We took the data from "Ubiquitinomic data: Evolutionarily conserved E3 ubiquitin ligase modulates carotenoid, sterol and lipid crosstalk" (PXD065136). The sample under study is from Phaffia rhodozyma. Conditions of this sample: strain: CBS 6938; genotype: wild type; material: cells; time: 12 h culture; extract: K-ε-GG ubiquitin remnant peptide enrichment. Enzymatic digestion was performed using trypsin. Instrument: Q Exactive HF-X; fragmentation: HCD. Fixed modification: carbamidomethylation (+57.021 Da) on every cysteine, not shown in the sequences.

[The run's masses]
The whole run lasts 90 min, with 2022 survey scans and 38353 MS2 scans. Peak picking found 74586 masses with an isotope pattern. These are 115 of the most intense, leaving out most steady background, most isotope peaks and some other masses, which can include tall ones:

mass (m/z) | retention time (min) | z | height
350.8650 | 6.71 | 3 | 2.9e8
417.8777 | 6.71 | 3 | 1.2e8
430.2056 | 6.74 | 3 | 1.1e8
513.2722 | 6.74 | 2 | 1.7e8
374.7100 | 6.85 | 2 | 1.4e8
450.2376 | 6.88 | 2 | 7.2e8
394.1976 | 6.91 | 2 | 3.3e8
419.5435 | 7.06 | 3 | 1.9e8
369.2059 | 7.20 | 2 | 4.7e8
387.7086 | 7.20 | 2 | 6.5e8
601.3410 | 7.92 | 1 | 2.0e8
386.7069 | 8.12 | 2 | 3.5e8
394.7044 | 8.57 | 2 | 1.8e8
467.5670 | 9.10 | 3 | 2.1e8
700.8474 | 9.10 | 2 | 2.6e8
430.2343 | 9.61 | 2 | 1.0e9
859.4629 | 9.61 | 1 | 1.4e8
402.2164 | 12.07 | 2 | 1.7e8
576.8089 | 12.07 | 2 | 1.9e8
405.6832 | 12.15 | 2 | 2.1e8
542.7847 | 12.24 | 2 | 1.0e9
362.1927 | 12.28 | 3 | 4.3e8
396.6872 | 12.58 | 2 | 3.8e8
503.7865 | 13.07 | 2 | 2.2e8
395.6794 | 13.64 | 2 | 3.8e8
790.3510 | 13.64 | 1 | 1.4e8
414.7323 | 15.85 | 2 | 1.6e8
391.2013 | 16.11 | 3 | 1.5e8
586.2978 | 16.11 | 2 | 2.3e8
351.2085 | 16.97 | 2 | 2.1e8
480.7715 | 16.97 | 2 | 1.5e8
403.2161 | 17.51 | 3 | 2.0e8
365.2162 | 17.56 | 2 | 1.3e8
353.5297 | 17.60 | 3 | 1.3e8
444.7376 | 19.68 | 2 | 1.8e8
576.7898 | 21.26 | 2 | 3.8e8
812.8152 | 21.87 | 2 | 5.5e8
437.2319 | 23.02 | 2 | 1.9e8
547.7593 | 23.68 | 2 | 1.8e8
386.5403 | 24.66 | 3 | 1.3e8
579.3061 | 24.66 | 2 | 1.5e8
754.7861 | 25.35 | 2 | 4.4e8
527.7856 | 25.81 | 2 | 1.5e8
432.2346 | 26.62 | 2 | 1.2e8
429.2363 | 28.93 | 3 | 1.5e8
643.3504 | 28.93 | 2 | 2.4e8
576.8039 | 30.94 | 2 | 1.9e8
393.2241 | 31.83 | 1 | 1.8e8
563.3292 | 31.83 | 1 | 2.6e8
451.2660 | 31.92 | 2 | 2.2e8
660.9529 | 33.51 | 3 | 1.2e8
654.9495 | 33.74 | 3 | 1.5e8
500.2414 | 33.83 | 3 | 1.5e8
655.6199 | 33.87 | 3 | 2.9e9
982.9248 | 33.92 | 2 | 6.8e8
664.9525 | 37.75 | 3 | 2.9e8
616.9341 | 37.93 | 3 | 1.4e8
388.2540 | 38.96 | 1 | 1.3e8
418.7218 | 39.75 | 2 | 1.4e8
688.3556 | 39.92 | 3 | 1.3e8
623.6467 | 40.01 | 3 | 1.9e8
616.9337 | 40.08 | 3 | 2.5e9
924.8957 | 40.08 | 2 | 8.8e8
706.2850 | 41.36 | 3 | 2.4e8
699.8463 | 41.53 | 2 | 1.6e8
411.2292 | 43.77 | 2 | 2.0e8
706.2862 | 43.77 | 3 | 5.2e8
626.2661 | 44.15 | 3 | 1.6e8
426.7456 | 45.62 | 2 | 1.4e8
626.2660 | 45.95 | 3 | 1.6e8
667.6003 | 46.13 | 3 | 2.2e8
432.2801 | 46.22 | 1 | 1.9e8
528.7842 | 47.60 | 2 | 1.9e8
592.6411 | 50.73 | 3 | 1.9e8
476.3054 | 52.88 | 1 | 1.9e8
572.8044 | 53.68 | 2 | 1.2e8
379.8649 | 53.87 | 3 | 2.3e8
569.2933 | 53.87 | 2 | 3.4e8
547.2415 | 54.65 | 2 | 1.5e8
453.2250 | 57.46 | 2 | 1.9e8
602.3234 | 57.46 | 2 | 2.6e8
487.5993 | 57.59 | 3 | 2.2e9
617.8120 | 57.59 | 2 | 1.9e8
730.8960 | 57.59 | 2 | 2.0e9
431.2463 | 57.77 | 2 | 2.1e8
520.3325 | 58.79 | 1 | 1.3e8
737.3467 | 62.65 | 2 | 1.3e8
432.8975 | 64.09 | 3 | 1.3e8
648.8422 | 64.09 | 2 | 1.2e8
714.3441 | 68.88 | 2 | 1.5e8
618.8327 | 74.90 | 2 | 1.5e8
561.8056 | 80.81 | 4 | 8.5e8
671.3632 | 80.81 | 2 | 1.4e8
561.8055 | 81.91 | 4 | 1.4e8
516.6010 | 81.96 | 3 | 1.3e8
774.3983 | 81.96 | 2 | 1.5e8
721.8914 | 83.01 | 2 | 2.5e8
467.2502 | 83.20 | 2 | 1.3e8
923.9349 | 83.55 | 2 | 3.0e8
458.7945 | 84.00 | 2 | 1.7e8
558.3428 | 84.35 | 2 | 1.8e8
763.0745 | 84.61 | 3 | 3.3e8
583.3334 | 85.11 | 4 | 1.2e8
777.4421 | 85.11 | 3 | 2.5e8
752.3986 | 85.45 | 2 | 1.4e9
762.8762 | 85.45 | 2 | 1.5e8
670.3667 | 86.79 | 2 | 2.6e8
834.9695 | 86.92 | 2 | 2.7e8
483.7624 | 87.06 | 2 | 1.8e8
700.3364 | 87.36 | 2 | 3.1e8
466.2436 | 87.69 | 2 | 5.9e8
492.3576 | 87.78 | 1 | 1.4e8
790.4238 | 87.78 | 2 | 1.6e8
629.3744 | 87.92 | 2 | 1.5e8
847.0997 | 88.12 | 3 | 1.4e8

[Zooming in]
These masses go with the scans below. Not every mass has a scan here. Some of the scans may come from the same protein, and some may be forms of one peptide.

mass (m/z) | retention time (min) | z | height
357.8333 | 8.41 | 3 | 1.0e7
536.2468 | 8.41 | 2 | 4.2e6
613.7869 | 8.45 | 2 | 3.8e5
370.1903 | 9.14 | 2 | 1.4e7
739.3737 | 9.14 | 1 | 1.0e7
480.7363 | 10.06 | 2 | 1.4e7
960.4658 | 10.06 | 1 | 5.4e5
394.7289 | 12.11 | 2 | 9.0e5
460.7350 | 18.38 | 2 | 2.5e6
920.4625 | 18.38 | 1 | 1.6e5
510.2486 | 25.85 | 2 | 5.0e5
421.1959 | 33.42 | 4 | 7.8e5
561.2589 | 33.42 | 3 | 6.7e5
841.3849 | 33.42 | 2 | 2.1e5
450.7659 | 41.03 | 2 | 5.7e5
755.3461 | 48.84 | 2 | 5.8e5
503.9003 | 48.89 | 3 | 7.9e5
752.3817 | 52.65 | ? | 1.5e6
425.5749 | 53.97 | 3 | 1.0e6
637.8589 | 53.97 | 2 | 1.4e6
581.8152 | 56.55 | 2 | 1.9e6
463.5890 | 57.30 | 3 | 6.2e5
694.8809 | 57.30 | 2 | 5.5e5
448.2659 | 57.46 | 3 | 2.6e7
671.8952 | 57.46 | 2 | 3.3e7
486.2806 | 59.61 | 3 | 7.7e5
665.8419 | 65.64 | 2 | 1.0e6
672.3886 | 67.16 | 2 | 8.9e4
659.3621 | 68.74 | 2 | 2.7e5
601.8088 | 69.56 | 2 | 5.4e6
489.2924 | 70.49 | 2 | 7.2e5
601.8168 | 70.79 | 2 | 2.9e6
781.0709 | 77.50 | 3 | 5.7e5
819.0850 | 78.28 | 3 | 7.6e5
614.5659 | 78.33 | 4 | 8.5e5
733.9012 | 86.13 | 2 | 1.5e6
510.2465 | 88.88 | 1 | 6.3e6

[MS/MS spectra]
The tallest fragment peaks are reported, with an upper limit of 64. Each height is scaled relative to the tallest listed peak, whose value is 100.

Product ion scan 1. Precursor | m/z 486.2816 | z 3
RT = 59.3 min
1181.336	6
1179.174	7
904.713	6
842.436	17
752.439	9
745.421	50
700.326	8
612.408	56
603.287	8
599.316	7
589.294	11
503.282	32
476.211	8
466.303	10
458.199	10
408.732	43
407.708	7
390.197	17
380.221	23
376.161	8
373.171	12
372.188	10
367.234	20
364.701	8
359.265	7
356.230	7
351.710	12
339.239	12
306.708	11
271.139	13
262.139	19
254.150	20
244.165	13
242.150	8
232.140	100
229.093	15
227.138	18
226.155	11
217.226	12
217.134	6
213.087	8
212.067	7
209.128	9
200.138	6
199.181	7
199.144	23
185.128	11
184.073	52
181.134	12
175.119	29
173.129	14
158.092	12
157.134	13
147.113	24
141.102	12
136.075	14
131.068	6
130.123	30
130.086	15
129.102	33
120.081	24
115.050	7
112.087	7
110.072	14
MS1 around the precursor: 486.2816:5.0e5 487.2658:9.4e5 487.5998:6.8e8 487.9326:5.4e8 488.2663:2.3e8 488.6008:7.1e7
Candidate: NNFNLK(+114.04)PGVIVK
Match probability: 99%
From: S-adenosylmethionine synthase (A0A0F7SXZ6, Phaffia rhodozyma)
Assignments: 120.081 immonium F, 129.102 y1-H2O, 130.086 y1-NH3, 147.113 y1, 212.067 b2-NH3, 229.093 b2, 306.708 y6 2+, 359.265 y3, 376.161 b3, 603.287 b5, 612.408 y6

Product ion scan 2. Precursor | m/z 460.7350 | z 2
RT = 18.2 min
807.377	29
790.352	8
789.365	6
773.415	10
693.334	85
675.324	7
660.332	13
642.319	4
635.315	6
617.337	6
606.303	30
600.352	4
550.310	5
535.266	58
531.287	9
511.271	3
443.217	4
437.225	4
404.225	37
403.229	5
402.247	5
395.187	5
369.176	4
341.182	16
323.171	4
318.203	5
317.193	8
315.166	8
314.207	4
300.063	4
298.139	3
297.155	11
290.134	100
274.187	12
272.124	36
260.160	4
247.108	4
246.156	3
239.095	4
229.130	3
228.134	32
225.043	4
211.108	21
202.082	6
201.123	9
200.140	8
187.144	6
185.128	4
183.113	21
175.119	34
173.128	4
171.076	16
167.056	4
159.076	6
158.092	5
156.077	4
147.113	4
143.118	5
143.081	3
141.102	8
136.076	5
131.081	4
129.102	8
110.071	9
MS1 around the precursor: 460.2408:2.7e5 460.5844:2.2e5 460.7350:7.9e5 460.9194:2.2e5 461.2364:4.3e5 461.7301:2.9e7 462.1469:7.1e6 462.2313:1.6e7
Candidate: LNSAMSAAR
Match probability: 99%
From: S-adenosylmethionine synthase (A0A0F7SXZ6, Phaffia rhodozyma)
Assignments: 131.081 internal SA-CO, 143.081 internal AA, 158.092 y1-NH3, 159.076 internal SA, 175.119 y1, 200.140 a2, 202.082 internal NS, 211.108 b2-NH3, 228.134 b2, 229.130 y2-NH3, 246.156 y2, 297.155 b3-H2O, 298.139 b3-NH3, 315.166 b3, 317.193 y3, 369.176 b4-NH3, 395.187 y8-H2O 2+, 404.225 y4, 535.266 y5, 606.303 y6, 693.334 y7, 789.365 y8-H2O, 790.352 y8-NH3, 807.377 y8

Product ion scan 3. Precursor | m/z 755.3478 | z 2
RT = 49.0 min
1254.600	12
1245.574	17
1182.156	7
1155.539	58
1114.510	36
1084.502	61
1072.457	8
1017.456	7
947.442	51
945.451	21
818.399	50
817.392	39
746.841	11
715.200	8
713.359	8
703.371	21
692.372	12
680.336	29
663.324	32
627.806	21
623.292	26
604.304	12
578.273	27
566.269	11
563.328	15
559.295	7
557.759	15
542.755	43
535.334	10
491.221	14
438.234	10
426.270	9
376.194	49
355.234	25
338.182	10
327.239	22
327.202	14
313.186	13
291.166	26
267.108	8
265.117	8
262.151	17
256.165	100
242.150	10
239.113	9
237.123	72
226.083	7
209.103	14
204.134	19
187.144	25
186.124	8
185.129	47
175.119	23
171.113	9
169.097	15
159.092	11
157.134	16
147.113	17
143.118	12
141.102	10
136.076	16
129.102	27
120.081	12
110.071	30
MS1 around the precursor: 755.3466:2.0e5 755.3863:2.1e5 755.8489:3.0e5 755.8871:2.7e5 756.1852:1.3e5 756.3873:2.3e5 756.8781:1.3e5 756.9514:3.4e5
Candidate: TYGGWGAHGGGAFSGK
Match probability: 99%
From: S-adenosylmethionine synthase (A0A0F7SXZ6, Phaffia rhodozyma)
Assignments: 110.071 immonium H, 120.081 immonium F, 129.102 y1-H2O, 136.076 immonium Y, 147.113 y1, 159.092 immonium W, 186.124 y2-H2O, 204.134 y2, 237.123 a2, 265.117 b2, 291.166 y3, 438.234 y4, 557.759 y12-NH3 2+, 566.269 y12 2+, 623.292 y14 2+, 680.336 y8, 817.392 y9, 945.451 y11, 1072.457 b12, 1114.510 y12-NH3, 1245.574 y14

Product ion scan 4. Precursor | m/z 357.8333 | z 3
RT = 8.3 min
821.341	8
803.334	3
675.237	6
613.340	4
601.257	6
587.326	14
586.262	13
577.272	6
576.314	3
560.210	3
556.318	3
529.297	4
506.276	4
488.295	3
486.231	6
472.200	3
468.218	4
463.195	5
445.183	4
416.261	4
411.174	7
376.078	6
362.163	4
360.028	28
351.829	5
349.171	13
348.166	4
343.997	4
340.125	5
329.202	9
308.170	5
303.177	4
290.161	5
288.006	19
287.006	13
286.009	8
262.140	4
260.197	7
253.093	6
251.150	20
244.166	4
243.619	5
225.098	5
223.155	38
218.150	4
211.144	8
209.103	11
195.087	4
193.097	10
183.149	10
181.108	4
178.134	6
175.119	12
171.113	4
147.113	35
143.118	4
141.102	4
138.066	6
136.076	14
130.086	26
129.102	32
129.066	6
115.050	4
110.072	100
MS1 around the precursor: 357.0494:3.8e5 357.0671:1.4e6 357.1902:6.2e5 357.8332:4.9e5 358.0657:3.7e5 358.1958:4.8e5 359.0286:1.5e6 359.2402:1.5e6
Candidate: HIGYDHSDK
Match probability: 99%
From: S-adenosylmethionine synthase (A0A0F7SXZ6, Phaffia rhodozyma)
Assignments: 110.072 immonium H, 129.102 y1-H2O, 130.086 y1-NH3, 136.076 immonium Y, 143.118 internal IG-CO, 147.113 y1, 171.113 internal IG, 223.155 a2, 225.098 internal HS, 243.619 y4 2+, 251.150 b2, 253.093 internal DH, 262.140 y2, 290.161 b3-H2O, 308.170 b3, 340.125 internal DHS, 349.171 y3, 351.829 prec-H2O 3+, 362.163 b6 2+, 411.174 y7 2+, 463.195 b8 2+, 468.218 y4-H2O, 486.231 y4, 586.262 b5, 601.257 y5, 803.334 y7-H2O, 821.341 y7

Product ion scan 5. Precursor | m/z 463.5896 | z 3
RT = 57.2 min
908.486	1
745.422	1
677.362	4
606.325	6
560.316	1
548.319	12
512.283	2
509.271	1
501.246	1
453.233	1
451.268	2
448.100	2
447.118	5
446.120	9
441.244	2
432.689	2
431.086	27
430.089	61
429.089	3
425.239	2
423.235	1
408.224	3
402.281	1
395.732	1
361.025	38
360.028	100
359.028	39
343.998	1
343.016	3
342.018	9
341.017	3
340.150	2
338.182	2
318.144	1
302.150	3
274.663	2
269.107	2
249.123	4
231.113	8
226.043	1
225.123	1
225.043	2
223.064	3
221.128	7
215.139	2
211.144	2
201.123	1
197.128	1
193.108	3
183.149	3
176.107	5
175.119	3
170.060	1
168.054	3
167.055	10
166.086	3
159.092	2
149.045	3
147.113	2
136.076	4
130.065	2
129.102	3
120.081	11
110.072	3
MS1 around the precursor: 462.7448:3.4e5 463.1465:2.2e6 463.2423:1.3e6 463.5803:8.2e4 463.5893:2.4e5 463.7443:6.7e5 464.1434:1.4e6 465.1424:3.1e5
Candidate: ELDLQK(+114.04)PIYR
Match probability: 90%
From: S-adenosylmethionine synthase (A0A0F7SXZ6, Phaffia rhodozyma)
Assignments: 136.076 immonium Y, 175.119 y1, 215.139 a2, 225.123 b2-H2O, 274.663 y4 2+, 338.182 y2, 340.150 b3-H2O, 395.732 y5 2+, 451.268 y3, 453.233 b4-H2O, 548.319 y4

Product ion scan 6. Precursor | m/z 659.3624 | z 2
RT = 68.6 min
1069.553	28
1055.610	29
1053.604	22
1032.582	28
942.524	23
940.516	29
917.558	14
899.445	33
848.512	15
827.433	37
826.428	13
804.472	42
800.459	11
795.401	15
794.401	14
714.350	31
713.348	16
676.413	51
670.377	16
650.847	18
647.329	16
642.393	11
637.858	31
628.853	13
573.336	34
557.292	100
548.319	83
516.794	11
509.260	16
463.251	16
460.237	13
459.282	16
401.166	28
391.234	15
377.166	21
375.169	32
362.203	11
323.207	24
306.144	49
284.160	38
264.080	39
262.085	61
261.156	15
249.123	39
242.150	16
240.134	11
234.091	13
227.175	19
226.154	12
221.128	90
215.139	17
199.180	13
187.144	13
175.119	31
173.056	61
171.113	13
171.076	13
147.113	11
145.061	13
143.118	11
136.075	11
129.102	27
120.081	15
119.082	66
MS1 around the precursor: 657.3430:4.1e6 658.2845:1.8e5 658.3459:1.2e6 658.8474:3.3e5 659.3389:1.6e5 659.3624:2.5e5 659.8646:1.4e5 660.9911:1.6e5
Candidate: (+43.01)-ELDLQKPIYR
Match probability: 90%
From: S-adenosylmethionine synthase (A0A0F7SXZ6, Phaffia rhodozyma)
Assignments: 136.075 immonium Y, 145.061 a1, 173.056 b1, 175.119 y1, 401.166 b3, 459.282 y7 2+, 516.794 y8 2+, 548.319 y4, 573.336 y9 2+, 650.847 prec-NH3 2+, 676.413 y5, 804.472 y6, 917.558 y7, 1032.582 y8

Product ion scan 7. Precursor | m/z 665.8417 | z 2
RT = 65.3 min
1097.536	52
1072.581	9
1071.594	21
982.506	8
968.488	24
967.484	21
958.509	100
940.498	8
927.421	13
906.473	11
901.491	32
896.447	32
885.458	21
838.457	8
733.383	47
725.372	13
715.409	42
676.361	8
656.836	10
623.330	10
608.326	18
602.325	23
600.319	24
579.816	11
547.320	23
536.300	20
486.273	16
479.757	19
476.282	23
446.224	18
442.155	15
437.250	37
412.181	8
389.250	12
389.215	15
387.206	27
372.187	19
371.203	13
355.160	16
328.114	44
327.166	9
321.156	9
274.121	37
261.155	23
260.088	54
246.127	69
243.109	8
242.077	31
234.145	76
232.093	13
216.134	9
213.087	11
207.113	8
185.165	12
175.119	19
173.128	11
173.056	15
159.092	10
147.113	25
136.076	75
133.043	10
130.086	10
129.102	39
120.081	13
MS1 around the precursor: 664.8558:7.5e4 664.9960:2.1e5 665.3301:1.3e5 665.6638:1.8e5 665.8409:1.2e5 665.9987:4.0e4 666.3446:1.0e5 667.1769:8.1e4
Candidate: DGSLGWLRPDSK
Match probability: 99%
From: S-adenosylmethionine synthase (A0A0F7SXZ6, Phaffia rhodozyma)
Assignments: 129.102 y1-H2O, 130.086 y1-NH3, 147.113 y1, 159.092 immonium W, 173.056 b2, 213.087 internal PD, 216.134 y2-H2O, 232.093 a3, 234.145 y2, 242.077 b3-H2O, 260.088 b3, 355.160 b4-H2O, 412.181 b5-H2O, 446.224 y4, 479.757 y8 2+, 536.300 y9 2+, 579.816 y10 2+, 602.325 y5, 608.326 y11 2+, 656.836 prec-H2O 2+, 715.409 y6, 885.458 b8, 901.491 y7, 940.498 y8-H2O, 958.509 y8, 982.506 b9, 1071.594 y9, 1097.536 b10

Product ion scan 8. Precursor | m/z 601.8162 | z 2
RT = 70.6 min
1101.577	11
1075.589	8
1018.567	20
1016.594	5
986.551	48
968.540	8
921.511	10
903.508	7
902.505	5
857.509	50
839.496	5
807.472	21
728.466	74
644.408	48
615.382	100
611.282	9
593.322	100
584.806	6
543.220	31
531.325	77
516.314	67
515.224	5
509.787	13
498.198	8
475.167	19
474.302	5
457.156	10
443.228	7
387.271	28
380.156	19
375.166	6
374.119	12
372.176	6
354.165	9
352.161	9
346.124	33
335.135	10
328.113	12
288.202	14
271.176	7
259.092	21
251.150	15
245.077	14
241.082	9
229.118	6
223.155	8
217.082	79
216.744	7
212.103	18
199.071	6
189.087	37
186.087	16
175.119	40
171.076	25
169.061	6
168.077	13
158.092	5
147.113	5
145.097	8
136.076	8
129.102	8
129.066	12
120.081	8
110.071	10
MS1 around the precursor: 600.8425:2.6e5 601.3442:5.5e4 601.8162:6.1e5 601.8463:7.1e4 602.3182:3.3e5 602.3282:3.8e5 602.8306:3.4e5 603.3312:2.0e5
Candidate: TDEELVEVIR
Match probability: 99%
From: S-adenosylmethionine synthase (A0A0F7SXZ6, Phaffia rhodozyma)
Assignments: 158.092 y1-NH3, 175.119 y1, 189.087 a2, 199.071 b2-H2O, 217.082 b2, 229.118 internal VE, 241.082 internal EE-H2O, 245.077 internal DE, 259.092 internal EE, 271.176 y2-NH3, 288.202 y2, 328.113 b3-H2O, 346.124 b3, 354.165 internal EEL-H2O, 372.176 internal EEL, 374.119 internal DEE, 387.271 y3, 457.156 b4-H2O, 475.167 b4, 516.314 y4, 615.382 y5, 728.466 y6, 839.496 y7-H2O, 857.509 y7, 968.540 y8-H2O, 986.551 y8, 1101.577 y9
Likely co-fragmented peptide: QGPNYIGSLVR, charge 2, m/z 602.33; its peaks: 186.087 b2, 474.302 y4, 531.325 y5, 644.408 y6, 807.472 y7, 921.511 y8, 1018.567 y9, 1075.589 y10

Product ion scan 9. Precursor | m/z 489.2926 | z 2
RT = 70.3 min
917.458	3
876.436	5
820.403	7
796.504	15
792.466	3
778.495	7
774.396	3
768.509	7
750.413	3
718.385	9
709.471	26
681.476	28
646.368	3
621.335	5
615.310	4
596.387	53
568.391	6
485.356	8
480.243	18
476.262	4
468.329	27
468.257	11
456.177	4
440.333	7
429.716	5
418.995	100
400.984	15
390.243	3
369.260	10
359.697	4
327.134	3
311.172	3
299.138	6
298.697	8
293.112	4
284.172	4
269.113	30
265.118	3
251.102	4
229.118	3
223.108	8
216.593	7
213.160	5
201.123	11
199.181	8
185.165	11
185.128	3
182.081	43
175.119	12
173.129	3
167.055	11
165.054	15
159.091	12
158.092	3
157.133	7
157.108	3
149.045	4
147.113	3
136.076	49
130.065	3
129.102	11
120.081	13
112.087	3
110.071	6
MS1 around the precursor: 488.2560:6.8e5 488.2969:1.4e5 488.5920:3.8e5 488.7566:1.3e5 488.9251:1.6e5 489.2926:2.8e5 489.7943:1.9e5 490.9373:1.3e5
Candidate: RVLVQLSY
Match probability: 98%
From: S-adenosylmethionine synthase (A0A0F7SXZ6, Phaffia rhodozyma)
Assignments: 112.087 immonium R-NH3, 136.076 immonium Y, 182.081 y1, 251.102 y2-H2O, 269.113 y2, 298.697 b5 2+, 369.260 b3, 390.243 b7-NH3 2+, 440.333 a4, 468.329 b4, 568.391 a5, 596.387 b5, 681.476 a6, 709.471 b6, 768.509 a7, 778.495 b7-H2O, 796.504 b7

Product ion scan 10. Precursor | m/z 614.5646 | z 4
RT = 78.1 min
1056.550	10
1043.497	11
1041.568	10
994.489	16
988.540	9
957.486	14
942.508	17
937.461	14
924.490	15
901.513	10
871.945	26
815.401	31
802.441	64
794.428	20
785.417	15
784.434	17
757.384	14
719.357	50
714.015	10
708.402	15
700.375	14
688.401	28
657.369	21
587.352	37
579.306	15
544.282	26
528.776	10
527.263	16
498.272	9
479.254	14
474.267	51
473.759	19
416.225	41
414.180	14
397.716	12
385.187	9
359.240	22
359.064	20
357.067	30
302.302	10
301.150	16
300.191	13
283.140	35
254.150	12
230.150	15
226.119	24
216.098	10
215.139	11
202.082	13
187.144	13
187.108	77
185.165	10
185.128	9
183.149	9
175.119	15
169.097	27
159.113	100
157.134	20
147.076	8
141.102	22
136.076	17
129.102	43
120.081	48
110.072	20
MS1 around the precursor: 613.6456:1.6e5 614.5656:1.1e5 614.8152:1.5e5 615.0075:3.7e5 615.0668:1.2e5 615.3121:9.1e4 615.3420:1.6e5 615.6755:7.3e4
Candidate: SVIPANMLDDK(+114.04)TVYHIQPSGR
Match probability: 99%
From: S-adenosylmethionine synthase (A0A0F7SXZ6, Phaffia rhodozyma)
Assignments: 110.072 immonium H, 136.076 immonium Y, 159.113 a2, 169.097 b2-H2O, 175.119 y1, 187.108 b2, 226.119 internal QP, 283.140 internal PAN, 300.191 b3, 397.716 y7 2+, 414.180 internal PANM, 416.225 y4, 479.254 y8 2+, 527.263 y5-NH3, 528.776 y9 2+, 544.282 y5, 579.306 y10 2+, 657.369 y6, 700.375 y11 2+, 719.357 y18 3+, 794.428 y7, 815.401 y13 2+, 871.945 y14 2+, 937.461 y15 2+, 957.486 y8, 994.489 y16 2+, 1056.550 y9
Likely co-fragmented peptide: TKPQPGVFSVNTIDIAR, charge 3, m/z 615.01; its peaks: 230.150 b2, 359.240 y3, 474.267 y4, 587.352 y5, 688.401 y6, 708.402 b7, 802.441 y7, 901.513 y8, 942.508 b9, 988.540 y9, 1041.568 b10

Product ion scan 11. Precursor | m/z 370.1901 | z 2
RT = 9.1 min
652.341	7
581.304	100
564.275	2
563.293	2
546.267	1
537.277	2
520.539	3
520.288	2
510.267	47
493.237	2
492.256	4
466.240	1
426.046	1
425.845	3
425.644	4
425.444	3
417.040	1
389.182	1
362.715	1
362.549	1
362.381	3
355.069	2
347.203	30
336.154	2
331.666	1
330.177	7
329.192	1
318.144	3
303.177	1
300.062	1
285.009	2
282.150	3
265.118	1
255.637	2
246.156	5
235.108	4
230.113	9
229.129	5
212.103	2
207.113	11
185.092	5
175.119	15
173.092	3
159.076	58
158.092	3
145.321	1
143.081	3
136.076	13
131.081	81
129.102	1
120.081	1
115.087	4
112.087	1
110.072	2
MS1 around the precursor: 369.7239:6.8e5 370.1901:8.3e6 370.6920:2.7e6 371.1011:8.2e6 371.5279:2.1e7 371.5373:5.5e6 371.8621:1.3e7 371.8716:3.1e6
Candidate: SAAYTAR
Match probability: 99%
From: S-adenosylmethionine synthase (A0A0F7SXZ6, Phaffia rhodozyma)
Assignments: 112.087 immonium R-NH3, 115.087 internal AA-CO, 131.081 a2, 136.076 immonium Y, 143.081 internal AA, 158.092 y1-NH3, 159.076 b2, 173.092 internal TA, 175.119 y1, 207.113 internal AY-CO, 212.103 b3-H2O, 229.129 y2-NH3, 230.113 b3, 235.108 internal AY, 246.156 y2, 255.637 y4 2+, 265.118 internal YT, 282.150 y5-H2O 2+, 318.144 internal AYT-H2O, 329.192 y3-H2O, 330.177 y3-NH3, 336.154 internal AYT, 347.203 y3, 492.256 y4-H2O, 493.237 y4-NH3, 510.267 y4, 563.293 y5-H2O, 564.275 y5-NH3, 581.304 y5, 652.341 y6

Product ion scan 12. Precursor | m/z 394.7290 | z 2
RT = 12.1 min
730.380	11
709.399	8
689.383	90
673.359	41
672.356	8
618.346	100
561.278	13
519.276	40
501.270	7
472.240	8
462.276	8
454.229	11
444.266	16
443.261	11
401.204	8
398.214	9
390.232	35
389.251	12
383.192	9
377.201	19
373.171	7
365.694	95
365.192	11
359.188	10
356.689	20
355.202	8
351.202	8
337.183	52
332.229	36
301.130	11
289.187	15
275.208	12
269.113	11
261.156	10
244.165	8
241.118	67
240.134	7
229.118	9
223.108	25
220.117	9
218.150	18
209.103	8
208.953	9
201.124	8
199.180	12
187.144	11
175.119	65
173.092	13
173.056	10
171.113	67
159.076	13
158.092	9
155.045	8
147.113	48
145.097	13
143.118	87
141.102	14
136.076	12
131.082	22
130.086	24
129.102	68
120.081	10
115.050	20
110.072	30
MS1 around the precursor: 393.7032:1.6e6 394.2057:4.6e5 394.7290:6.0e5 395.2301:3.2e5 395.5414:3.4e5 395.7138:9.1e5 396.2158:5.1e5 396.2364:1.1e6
Candidate: VAVETAAK
Match probability: 99%
From: S-adenosylmethionine synthase (A0A0F7SXZ6, Phaffia rhodozyma)
Assignments: 129.102 y1-H2O, 130.086 y1-NH3, 143.118 a2, 147.113 y1, 171.113 b2, 201.124 y2-NH3, 218.150 y2, 289.187 y3, 373.171 internal ETAA, 390.232 y4, 401.204 internal AVET, 501.270 y5-H2O, 519.276 y5, 618.346 y6, 672.356 y7-NH3, 689.383 y7

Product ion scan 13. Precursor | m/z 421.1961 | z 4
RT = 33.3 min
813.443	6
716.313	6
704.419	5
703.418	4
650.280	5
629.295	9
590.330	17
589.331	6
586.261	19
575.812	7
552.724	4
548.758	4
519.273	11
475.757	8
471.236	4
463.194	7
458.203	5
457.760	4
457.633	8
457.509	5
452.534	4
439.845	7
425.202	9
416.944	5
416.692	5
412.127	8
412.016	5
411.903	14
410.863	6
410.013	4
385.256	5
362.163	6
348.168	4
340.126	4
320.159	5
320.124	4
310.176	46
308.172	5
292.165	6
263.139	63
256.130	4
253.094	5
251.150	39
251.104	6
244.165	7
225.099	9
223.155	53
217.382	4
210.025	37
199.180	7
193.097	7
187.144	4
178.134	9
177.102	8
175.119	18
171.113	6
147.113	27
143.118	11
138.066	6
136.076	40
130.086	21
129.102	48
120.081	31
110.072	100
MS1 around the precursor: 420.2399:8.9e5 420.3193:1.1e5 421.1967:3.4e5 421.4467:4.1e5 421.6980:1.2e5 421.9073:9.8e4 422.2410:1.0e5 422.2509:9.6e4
Compared with scan 4, this peptide measures about 610.28 Da heavier. Recurring here: scan 4's b2, b3, b5, b6 2+, b8 2+ and y1. Shifted by that mass, divided by the ion's charge: that scan's y4 2+ to 548.758 (y9 2+ here), y7 2+ to 716.313 (y12 2+ here).
Candidate: HIGYDHSDKGFDYK
Match probability: 99%
From: S-adenosylmethionine synthase (A0A0F7SXZ6, Phaffia rhodozyma)
Assignments: 110.072 immonium H, 120.081 immonium F, 129.102 y1-H2O, 130.086 y1-NH3, 136.076 immonium Y, 143.118 internal IG-CO, 147.113 y1, 171.113 internal IG, 223.155 a2, 225.099 internal HS, 251.150 b2, 253.094 internal DH, 292.165 y2-H2O, 308.172 b3, 310.176 y2, 320.124 internal GFD, 340.126 internal DHS, 362.163 b6 2+, 416.692 prec-H2O 4+, 416.944 prec-NH3 4+, 425.202 y3, 458.203 b12 3+, 463.194 b8 2+, 471.236 b4, 548.758 y9 2+, 586.261 b5, 629.295 y5, 716.313 y12 2+

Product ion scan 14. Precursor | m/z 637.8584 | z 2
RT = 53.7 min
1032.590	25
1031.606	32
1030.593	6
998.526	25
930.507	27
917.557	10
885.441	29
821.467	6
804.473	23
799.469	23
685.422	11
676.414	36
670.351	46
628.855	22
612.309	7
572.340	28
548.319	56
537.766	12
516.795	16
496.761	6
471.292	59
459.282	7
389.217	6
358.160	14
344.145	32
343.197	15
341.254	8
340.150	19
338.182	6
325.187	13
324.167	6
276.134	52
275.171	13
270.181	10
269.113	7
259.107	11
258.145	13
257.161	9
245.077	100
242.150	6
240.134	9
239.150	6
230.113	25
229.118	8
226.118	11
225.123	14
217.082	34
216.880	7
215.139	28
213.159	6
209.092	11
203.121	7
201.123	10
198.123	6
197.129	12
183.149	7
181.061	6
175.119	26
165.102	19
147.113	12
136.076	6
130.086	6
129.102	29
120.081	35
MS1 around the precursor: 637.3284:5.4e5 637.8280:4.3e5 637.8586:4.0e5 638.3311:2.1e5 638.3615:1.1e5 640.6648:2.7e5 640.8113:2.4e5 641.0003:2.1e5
Against scan 6, this peptide measures about 43.01 Da lighter. The peaks in common include that scan's y1, y4, y5, y6, y7, y7 2+, y8 and y8 2+. Moved by the same mass: that scan's b3 to 358.160.
Candidate: ELDLQKPIYR
Match probability: 99%
From: S-adenosylmethionine synthase (A0A0F7SXZ6, Phaffia rhodozyma)
Assignments: 136.076 immonium Y, 175.119 y1, 215.139 a2, 225.123 b2-H2O, 338.182 y2, 340.150 b3-H2O, 358.160 b3, 459.282 y7 2+, 516.795 y8 2+, 548.319 y4, 628.855 prec-H2O 2+, 676.414 y5, 804.473 y6, 917.557 y7, 1032.590 y8

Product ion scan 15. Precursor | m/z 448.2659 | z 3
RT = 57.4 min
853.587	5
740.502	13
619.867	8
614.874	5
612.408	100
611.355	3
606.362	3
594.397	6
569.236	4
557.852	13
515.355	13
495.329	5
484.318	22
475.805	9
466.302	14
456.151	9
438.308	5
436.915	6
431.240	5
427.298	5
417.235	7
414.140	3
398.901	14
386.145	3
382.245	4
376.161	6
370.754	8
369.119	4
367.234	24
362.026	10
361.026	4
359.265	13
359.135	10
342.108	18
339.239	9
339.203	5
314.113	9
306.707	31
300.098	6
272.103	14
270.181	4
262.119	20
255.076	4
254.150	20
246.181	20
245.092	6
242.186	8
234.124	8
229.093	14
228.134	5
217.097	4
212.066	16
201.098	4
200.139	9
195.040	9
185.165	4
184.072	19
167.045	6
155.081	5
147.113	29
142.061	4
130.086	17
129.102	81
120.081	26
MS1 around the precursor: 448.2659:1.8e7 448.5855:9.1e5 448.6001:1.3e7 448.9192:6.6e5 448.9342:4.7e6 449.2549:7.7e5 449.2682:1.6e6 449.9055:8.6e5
Compared with scan 1, this peptide measures about 114.05 Da lighter. The peaks in common include scan 1's b2, b3, y1, y3, y6 and y6 2+.
Candidate: NNFNLKPGVIVK
Match probability: 99%
From: S-adenosylmethionine synthase (A0A0F7SXZ6, Phaffia rhodozyma)
Assignments: 120.081 immonium F, 129.102 y1-H2O, 130.086 y1-NH3, 147.113 y1, 155.081 internal PG, 200.139 internal NL-CO, 201.098 a2, 212.066 b2-NH3, 228.134 internal NL, 229.093 b2, 234.124 internal NF-CO, 242.186 internal LK, 246.181 y2, 254.150 internal PGV, 262.119 internal NF, 270.181 internal GVI, 306.707 y6 2+, 339.239 internal LKP, 359.135 b3-NH3, 359.265 y3, 367.234 internal PGVI, 370.754 y7 2+, 376.161 b3, 382.245 internal KPGV, 427.298 y8 2+, 466.302 internal PGVIV, 475.805 y9-NH3 2+, 484.318 y9 2+, 515.355 y5, 557.852 y10 2+, 606.362 y11-NH3 2+, 612.408 y6, 614.874 y11 2+, 740.502 y7, 853.587 y8

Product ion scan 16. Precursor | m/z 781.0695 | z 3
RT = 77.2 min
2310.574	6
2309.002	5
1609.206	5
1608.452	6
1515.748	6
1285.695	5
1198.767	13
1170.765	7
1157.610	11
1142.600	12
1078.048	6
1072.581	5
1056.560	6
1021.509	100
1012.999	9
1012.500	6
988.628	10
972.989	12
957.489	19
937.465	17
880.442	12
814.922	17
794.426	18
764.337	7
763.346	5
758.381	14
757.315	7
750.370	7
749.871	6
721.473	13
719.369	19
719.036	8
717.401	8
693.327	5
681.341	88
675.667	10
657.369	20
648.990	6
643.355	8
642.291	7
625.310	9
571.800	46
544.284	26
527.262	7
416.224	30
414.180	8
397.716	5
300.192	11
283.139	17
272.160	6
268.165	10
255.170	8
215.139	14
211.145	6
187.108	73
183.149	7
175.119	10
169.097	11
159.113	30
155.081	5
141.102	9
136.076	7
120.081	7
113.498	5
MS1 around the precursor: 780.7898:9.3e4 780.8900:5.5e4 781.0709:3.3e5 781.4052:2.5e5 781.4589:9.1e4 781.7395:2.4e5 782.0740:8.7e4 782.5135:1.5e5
Relative to scan 10, this peptide measures about 114.04 Da lighter. Recurring here: scan 10's y1, y4, y5, y6, y7, y7 2+, y8 and y9. Shifted by that mass, divided by the ion's charge: scan 10's y11 2+ to 643.355, y13 2+ to 758.381, y14 2+ to 814.922, y15 2+ to 880.442, y16 2+ to 937.465.
Candidate: SVIPANMLDDKTVYHIQPSGR
Match probability: 99%
From: S-adenosylmethionine synthase (A0A0F7SXZ6, Phaffia rhodozyma)
Assignments: 136.076 immonium Y, 159.113 a2, 169.097 b2-H2O, 175.119 y1, 183.149 internal IP-CO, 187.108 b2, 211.145 internal IP, 283.139 internal PAN, 300.192 b3, 397.716 y7 2+, 414.180 internal PANM, 416.224 y4, 527.262 y5-NH3, 544.284 y5, 642.291 internal PANMLD, 643.355 y11 2+, 657.369 y6, 681.341 y18 3+, 719.036 y19 3+, 719.369 y19 3+ isotope, 749.871 y13-NH3 2+, 750.370 y13-NH3 2+ isotope, 758.381 y13 2+, 794.426 y7, 814.922 y14 2+, 880.442 y15 2+, 937.465 y16 2+, 957.489 y8, 972.989 y17 2+, 1012.500 y18-H2O 2+, 1012.999 y18-NH3 2+, 1021.509 y18 2+, 1056.560 y9, 1078.048 y19 2+, 1157.610 y10, 1285.695 y11, 1515.748 y13

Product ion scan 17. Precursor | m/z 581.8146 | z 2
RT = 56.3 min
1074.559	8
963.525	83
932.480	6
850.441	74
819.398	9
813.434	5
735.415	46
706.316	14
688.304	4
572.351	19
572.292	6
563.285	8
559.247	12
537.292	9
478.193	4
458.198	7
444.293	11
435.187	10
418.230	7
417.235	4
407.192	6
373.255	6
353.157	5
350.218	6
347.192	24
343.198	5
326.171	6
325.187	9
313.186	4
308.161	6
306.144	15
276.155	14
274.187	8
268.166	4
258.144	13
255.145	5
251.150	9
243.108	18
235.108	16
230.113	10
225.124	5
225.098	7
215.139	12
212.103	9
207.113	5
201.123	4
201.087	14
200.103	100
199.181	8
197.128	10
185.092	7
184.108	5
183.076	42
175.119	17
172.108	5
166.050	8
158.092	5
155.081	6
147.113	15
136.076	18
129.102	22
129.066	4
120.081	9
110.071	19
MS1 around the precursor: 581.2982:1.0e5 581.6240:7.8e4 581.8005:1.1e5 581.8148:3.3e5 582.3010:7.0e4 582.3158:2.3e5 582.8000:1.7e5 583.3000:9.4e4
Candidate: AQIDYQAVVR
Match probability: 99%
From: S-adenosylmethionine synthase (A0A0F7SXZ6, Phaffia rhodozyma)
Assignments: 136.076 immonium Y, 158.092 y1-NH3, 172.108 a2, 175.119 y1, 183.076 b2-NH3, 200.103 b2, 274.187 y2, 313.186 b3, 373.255 y3, 444.293 y4, 478.193 internal DYQA, 537.292 y9-H2O 2+, 572.351 y5, 735.415 y6, 850.441 y7, 963.525 y8, 1074.559 y9-NH3

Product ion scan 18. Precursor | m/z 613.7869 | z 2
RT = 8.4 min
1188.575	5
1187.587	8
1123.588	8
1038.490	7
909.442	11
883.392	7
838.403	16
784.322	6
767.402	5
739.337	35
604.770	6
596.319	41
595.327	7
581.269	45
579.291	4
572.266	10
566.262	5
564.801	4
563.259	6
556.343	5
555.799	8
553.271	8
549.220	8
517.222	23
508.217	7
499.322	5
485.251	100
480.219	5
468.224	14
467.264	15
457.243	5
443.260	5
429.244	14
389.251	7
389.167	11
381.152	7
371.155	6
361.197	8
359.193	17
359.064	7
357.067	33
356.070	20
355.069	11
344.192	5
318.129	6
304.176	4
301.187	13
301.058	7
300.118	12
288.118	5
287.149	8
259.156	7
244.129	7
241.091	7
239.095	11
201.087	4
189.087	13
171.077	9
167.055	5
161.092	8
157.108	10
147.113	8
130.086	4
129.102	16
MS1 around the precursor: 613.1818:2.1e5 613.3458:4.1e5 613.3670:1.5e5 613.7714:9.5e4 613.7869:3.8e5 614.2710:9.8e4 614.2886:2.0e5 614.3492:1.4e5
Candidate: TSEAVGEGHPDK
Match probability: 99%
From: S-adenosylmethionine synthase (A0A0F7SXZ6, Phaffia rhodozyma)
Assignments: 129.102 y1-H2O, 130.086 y1-NH3, 147.113 y1, 161.092 a2, 171.077 b2-H2O, 189.087 b2, 244.129 y2-H2O, 288.118 internal SEA, 300.118 b3-H2O, 318.129 b3, 359.193 y3, 371.155 b4-H2O, 381.152 internal GEGH, 389.167 b4, 553.271 y5, 563.259 y11 2+, 739.337 y7, 838.403 y8, 909.442 y9, 1038.490 y10

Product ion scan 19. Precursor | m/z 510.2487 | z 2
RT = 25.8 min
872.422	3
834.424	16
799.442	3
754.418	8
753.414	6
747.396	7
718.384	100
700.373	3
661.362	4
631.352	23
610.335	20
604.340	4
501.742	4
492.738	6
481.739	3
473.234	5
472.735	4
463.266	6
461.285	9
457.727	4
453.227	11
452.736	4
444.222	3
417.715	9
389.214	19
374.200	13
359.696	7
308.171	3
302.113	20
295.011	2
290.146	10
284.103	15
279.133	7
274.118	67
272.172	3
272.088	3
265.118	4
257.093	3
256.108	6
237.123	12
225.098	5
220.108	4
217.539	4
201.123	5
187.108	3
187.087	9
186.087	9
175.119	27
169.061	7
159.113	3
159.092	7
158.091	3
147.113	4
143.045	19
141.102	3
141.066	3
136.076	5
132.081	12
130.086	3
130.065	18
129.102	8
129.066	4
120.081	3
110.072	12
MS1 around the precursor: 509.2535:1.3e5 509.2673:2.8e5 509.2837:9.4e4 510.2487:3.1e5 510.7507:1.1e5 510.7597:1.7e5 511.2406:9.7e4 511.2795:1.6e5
Candidate: DWSK(+114.04)VDR
Match probability: 98%
From: S-adenosylmethionine synthase (A0A0F7SXZ6, Phaffia rhodozyma)
Assignments: 158.091 y1-NH3, 159.092 immonium W, 175.119 y1, 274.118 a2, 284.103 b2-H2O, 290.146 y2, 302.113 b2, 359.696 y5 2+, 389.214 y3, 444.222 y6-NH3 2+, 452.736 y6 2+, 631.352 y4, 700.373 y5-H2O, 718.384 y5

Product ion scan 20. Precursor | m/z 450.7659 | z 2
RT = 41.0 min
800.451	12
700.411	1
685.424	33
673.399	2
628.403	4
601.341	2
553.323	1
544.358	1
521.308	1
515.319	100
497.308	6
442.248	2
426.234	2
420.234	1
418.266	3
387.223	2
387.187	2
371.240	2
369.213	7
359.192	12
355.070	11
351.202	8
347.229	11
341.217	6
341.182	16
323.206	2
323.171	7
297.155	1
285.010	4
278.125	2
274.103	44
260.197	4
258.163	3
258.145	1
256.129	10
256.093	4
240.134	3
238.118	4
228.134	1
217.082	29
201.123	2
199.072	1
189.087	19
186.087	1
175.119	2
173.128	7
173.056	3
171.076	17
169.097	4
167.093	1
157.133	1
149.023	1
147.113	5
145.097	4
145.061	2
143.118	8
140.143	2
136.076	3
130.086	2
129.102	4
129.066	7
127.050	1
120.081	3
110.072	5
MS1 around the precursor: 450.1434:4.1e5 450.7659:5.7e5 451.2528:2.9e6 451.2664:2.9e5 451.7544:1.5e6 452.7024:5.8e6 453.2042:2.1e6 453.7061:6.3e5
Candidate: SLVNAGLAR
Match probability: 90%
From: S-adenosylmethionine synthase (A0A0F7SXZ6, Phaffia rhodozyma)
Assignments: 173.128 a2, 175.119 y1, 201.123 b2, 442.248 prec-NH3 2+, 601.341 y6, 700.411 y7
Likely co-fragmented peptide: TDGIPASLK, charge 2, m/z 451.25; its peaks: 147.113 y1, 217.082 b2, 260.197 y2, 274.103 b3, 347.229 y3, 387.187 b4, 418.266 y4, 515.319 y5, 628.403 y6, 685.424 y7, 800.451 y8

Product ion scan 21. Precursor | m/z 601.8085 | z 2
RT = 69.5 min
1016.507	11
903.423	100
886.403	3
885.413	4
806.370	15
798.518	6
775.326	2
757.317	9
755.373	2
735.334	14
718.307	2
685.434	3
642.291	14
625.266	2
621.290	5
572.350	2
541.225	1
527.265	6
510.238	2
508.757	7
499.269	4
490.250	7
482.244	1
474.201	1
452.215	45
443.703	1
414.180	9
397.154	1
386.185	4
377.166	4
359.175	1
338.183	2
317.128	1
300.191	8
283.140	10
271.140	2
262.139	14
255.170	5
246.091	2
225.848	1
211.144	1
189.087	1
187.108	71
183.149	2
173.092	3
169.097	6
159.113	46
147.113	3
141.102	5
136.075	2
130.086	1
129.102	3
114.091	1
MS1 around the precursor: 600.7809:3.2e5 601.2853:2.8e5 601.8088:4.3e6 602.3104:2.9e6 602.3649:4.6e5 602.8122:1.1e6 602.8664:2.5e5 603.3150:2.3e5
Compared with scan 16, this peptide measures about 1138.58 Da lighter. Recurring here: scan 16's b2 and b3. Shifted by that mass, divided by the ion's charge: that scan's y11 to 147.113 (y1 here), y13 to 377.166 (y3 here), y18 2+ to 452.215 (y8 2+ here), y19 2+ to 508.757 (y9 2+ here).
Candidate: SVIPANMLDDK
Match probability: 99%
From: S-adenosylmethionine synthase (A0A0F7SXZ6, Phaffia rhodozyma)
Assignments: 129.102 y1-H2O, 130.086 y1-NH3, 147.113 y1, 159.113 a2, 169.097 b2-H2O, 183.149 internal IP-CO, 187.108 b2, 211.144 internal IP, 246.091 internal NM, 262.139 y2, 283.140 internal PAN, 300.191 b3, 317.128 internal ANM, 359.175 internal NML, 377.166 y3, 414.180 internal PANM, 443.703 y8-NH3 2+, 452.215 y8 2+, 474.201 internal NMLD, 490.250 y4, 508.757 y9 2+, 527.265 internal PANML, 621.290 y5, 642.291 internal PANMLD, 718.307 y6-NH3, 735.334 y6, 806.370 y7, 885.413 y8-H2O, 886.403 y8-NH3, 903.423 y8, 1016.507 y9

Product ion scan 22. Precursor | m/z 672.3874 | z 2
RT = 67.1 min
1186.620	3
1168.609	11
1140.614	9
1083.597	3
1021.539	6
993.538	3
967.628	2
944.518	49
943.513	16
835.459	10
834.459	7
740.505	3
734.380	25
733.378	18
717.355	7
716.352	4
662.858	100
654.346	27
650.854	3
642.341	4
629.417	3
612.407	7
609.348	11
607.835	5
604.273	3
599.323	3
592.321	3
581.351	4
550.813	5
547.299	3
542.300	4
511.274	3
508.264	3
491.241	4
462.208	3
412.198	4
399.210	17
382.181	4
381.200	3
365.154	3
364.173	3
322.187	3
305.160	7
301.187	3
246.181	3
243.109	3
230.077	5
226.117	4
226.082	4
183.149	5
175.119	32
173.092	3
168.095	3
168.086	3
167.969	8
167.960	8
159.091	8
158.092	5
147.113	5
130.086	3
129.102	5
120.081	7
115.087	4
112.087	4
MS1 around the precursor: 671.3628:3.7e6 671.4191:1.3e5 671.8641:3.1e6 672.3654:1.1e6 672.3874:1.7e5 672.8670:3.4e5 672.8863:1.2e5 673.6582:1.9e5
Candidate: N(+0.98)NFNLKPGVIVK
Match probability: 40%
Alternatives: NN(+0.98)FNLKPGVIVK (30%)
The fragments leave the site open.
From: S-adenosylmethionine synthase (A0A0F7SXZ6, Phaffia rhodozyma), if the peptide is right
Assignments under the best match: 120.081 immonium F, 129.102 y1-H2O, 130.086 y1-NH3, 147.113 y1, 230.077 b2, 246.181 y2, 604.273 b5, 612.407 y6, 740.505 y7, 967.628 y9

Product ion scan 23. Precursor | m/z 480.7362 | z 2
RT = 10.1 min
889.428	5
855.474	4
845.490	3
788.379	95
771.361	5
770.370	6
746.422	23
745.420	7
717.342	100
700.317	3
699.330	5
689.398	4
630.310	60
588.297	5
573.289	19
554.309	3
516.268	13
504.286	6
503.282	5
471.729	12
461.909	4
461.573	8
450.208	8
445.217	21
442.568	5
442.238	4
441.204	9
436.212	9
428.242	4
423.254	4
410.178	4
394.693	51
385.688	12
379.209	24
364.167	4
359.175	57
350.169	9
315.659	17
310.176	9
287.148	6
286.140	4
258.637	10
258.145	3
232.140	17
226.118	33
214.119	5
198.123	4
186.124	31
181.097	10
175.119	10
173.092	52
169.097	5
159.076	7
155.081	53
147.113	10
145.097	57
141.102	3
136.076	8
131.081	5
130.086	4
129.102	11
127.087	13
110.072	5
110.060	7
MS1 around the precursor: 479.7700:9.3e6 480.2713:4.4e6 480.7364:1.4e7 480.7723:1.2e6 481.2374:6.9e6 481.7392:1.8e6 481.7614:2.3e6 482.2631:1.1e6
Candidate: ATASGGHFGR
Match probability: 99%
From: S-adenosylmethionine synthase (A0A0F7SXZ6, Phaffia rhodozyma)
Assignments: 110.072 immonium H, 131.081 internal AS-CO, 145.097 a2, 155.081 b2-H2O, 159.076 internal AS, 173.092 b2, 175.119 y1, 226.118 b3-H2O, 232.140 y2, 287.148 y5 2+, 315.659 y6 2+, 350.169 y7-H2O 2+, 359.175 y7 2+, 379.209 y3, 385.688 y8-H2O 2+, 394.693 y8 2+, 436.212 y9-H2O 2+, 445.217 y9 2+, 471.729 prec-H2O 2+, 516.268 y4, 573.289 y5, 630.310 y6, 699.330 y7-H2O, 700.317 y7-NH3, 717.342 y7, 770.370 y8-H2O, 788.379 y8, 889.428 y9

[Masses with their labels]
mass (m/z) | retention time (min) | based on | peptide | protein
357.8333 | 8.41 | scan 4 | HIGYDHSDK | S-adenosylmethionine synthase (A0A0F7SXZ6)
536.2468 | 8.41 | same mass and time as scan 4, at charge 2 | HIGYDHSDK | S-adenosylmethionine synthase (A0A0F7SXZ6)
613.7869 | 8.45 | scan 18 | TSEAVGEGHPDK | S-adenosylmethionine synthase (A0A0F7SXZ6)
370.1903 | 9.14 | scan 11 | SAAYTAR | S-adenosylmethionine synthase (A0A0F7SXZ6)
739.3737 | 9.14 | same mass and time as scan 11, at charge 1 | SAAYTAR | S-adenosylmethionine synthase (A0A0F7SXZ6)
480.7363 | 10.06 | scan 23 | ATASGGHFGR | S-adenosylmethionine synthase (A0A0F7SXZ6)
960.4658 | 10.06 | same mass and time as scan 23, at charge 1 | ATASGGHFGR | S-adenosylmethionine synthase (A0A0F7SXZ6)
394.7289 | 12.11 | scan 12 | VAVETAAK | S-adenosylmethionine synthase (A0A0F7SXZ6)
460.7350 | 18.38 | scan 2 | LNSAMSAAR | S-adenosylmethionine synthase (A0A0F7SXZ6)
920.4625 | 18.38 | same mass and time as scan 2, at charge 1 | LNSAMSAAR | S-adenosylmethionine synthase (A0A0F7SXZ6)
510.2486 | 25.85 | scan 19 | DWSK(+114.04)VDR | S-adenosylmethionine synthase (A0A0F7SXZ6)
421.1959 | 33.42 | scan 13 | HIGYDHSDKGFDYK | S-adenosylmethionine synthase (A0A0F7SXZ6)
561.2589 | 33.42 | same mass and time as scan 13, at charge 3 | HIGYDHSDKGFDYK | S-adenosylmethionine synthase (A0A0F7SXZ6)
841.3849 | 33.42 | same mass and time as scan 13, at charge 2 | HIGYDHSDKGFDYK | S-adenosylmethionine synthase (A0A0F7SXZ6)
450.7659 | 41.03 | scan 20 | SLVNAGLAR | S-adenosylmethionine synthase (A0A0F7SXZ6)
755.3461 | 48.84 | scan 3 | TYGGWGAHGGGAFSGK | S-adenosylmethionine synthase (A0A0F7SXZ6)
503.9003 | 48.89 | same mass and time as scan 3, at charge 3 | TYGGWGAHGGGAFSGK | S-adenosylmethionine synthase (A0A0F7SXZ6)
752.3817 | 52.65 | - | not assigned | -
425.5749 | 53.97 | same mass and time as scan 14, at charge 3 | ELDLQKPIYR | S-adenosylmethionine synthase (A0A0F7SXZ6)
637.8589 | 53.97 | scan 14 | ELDLQKPIYR | S-adenosylmethionine synthase (A0A0F7SXZ6)
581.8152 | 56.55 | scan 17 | AQIDYQAVVR | S-adenosylmethionine synthase (A0A0F7SXZ6)
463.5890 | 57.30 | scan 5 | ELDLQK(+114.04)PIYR | S-adenosylmethionine synthase (A0A0F7SXZ6)
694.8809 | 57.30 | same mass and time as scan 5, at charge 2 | ELDLQK(+114.04)PIYR | S-adenosylmethionine synthase (A0A0F7SXZ6)
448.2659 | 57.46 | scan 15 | NNFNLKPGVIVK | S-adenosylmethionine synthase (A0A0F7SXZ6)
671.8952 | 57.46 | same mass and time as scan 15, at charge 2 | NNFNLKPGVIVK | S-adenosylmethionine synthase (A0A0F7SXZ6)
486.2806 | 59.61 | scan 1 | NNFNLK(+114.04)PGVIVK | S-adenosylmethionine synthase (A0A0F7SXZ6)
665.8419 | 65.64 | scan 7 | DGSLGWLRPDSK | S-adenosylmethionine synthase (A0A0F7SXZ6)
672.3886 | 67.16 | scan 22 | N(+0.98)NFNLKPGVIVK (only a guess) | S-adenosylmethionine synthase (A0A0F7SXZ6), if the peptide is right
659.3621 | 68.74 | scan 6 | (+43.01)-ELDLQKPIYR | S-adenosylmethionine synthase (A0A0F7SXZ6)
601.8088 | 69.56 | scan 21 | SVIPANMLDDK | S-adenosylmethionine synthase (A0A0F7SXZ6)
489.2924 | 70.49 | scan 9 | RVLVQLSY | S-adenosylmethionine synthase (A0A0F7SXZ6)
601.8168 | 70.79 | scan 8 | TDEELVEVIR | S-adenosylmethionine synthase (A0A0F7SXZ6)
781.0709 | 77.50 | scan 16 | SVIPANMLDDKTVYHIQPSGR | S-adenosylmethionine synthase (A0A0F7SXZ6)
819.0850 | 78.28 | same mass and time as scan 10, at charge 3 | SVIPANMLDDK(+114.04)TVYHIQPSGR | S-adenosylmethionine synthase (A0A0F7SXZ6)
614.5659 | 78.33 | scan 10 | SVIPANMLDDK(+114.04)TVYHIQPSGR | S-adenosylmethionine synthase (A0A0F7SXZ6)
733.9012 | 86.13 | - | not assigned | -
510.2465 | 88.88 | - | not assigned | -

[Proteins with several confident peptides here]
- Scans 1, 2, 3, 4, 5, 6, 7, 8, 9, 10, 11, 12, 13, 14, 15, 16, 17, 18, 19, 20, 21 and 23: 18 peptides of S-adenosylmethionine synthase (A0A0F7SXZ6, Phaffia rhodozyma). These scans cover residues 18-29, 51-58, 72-81, 86-99, 156-164, 166-177, 225-245, 266-295, 300-316 and 337-378 of its 391 residues. Scan 22 may belong here too.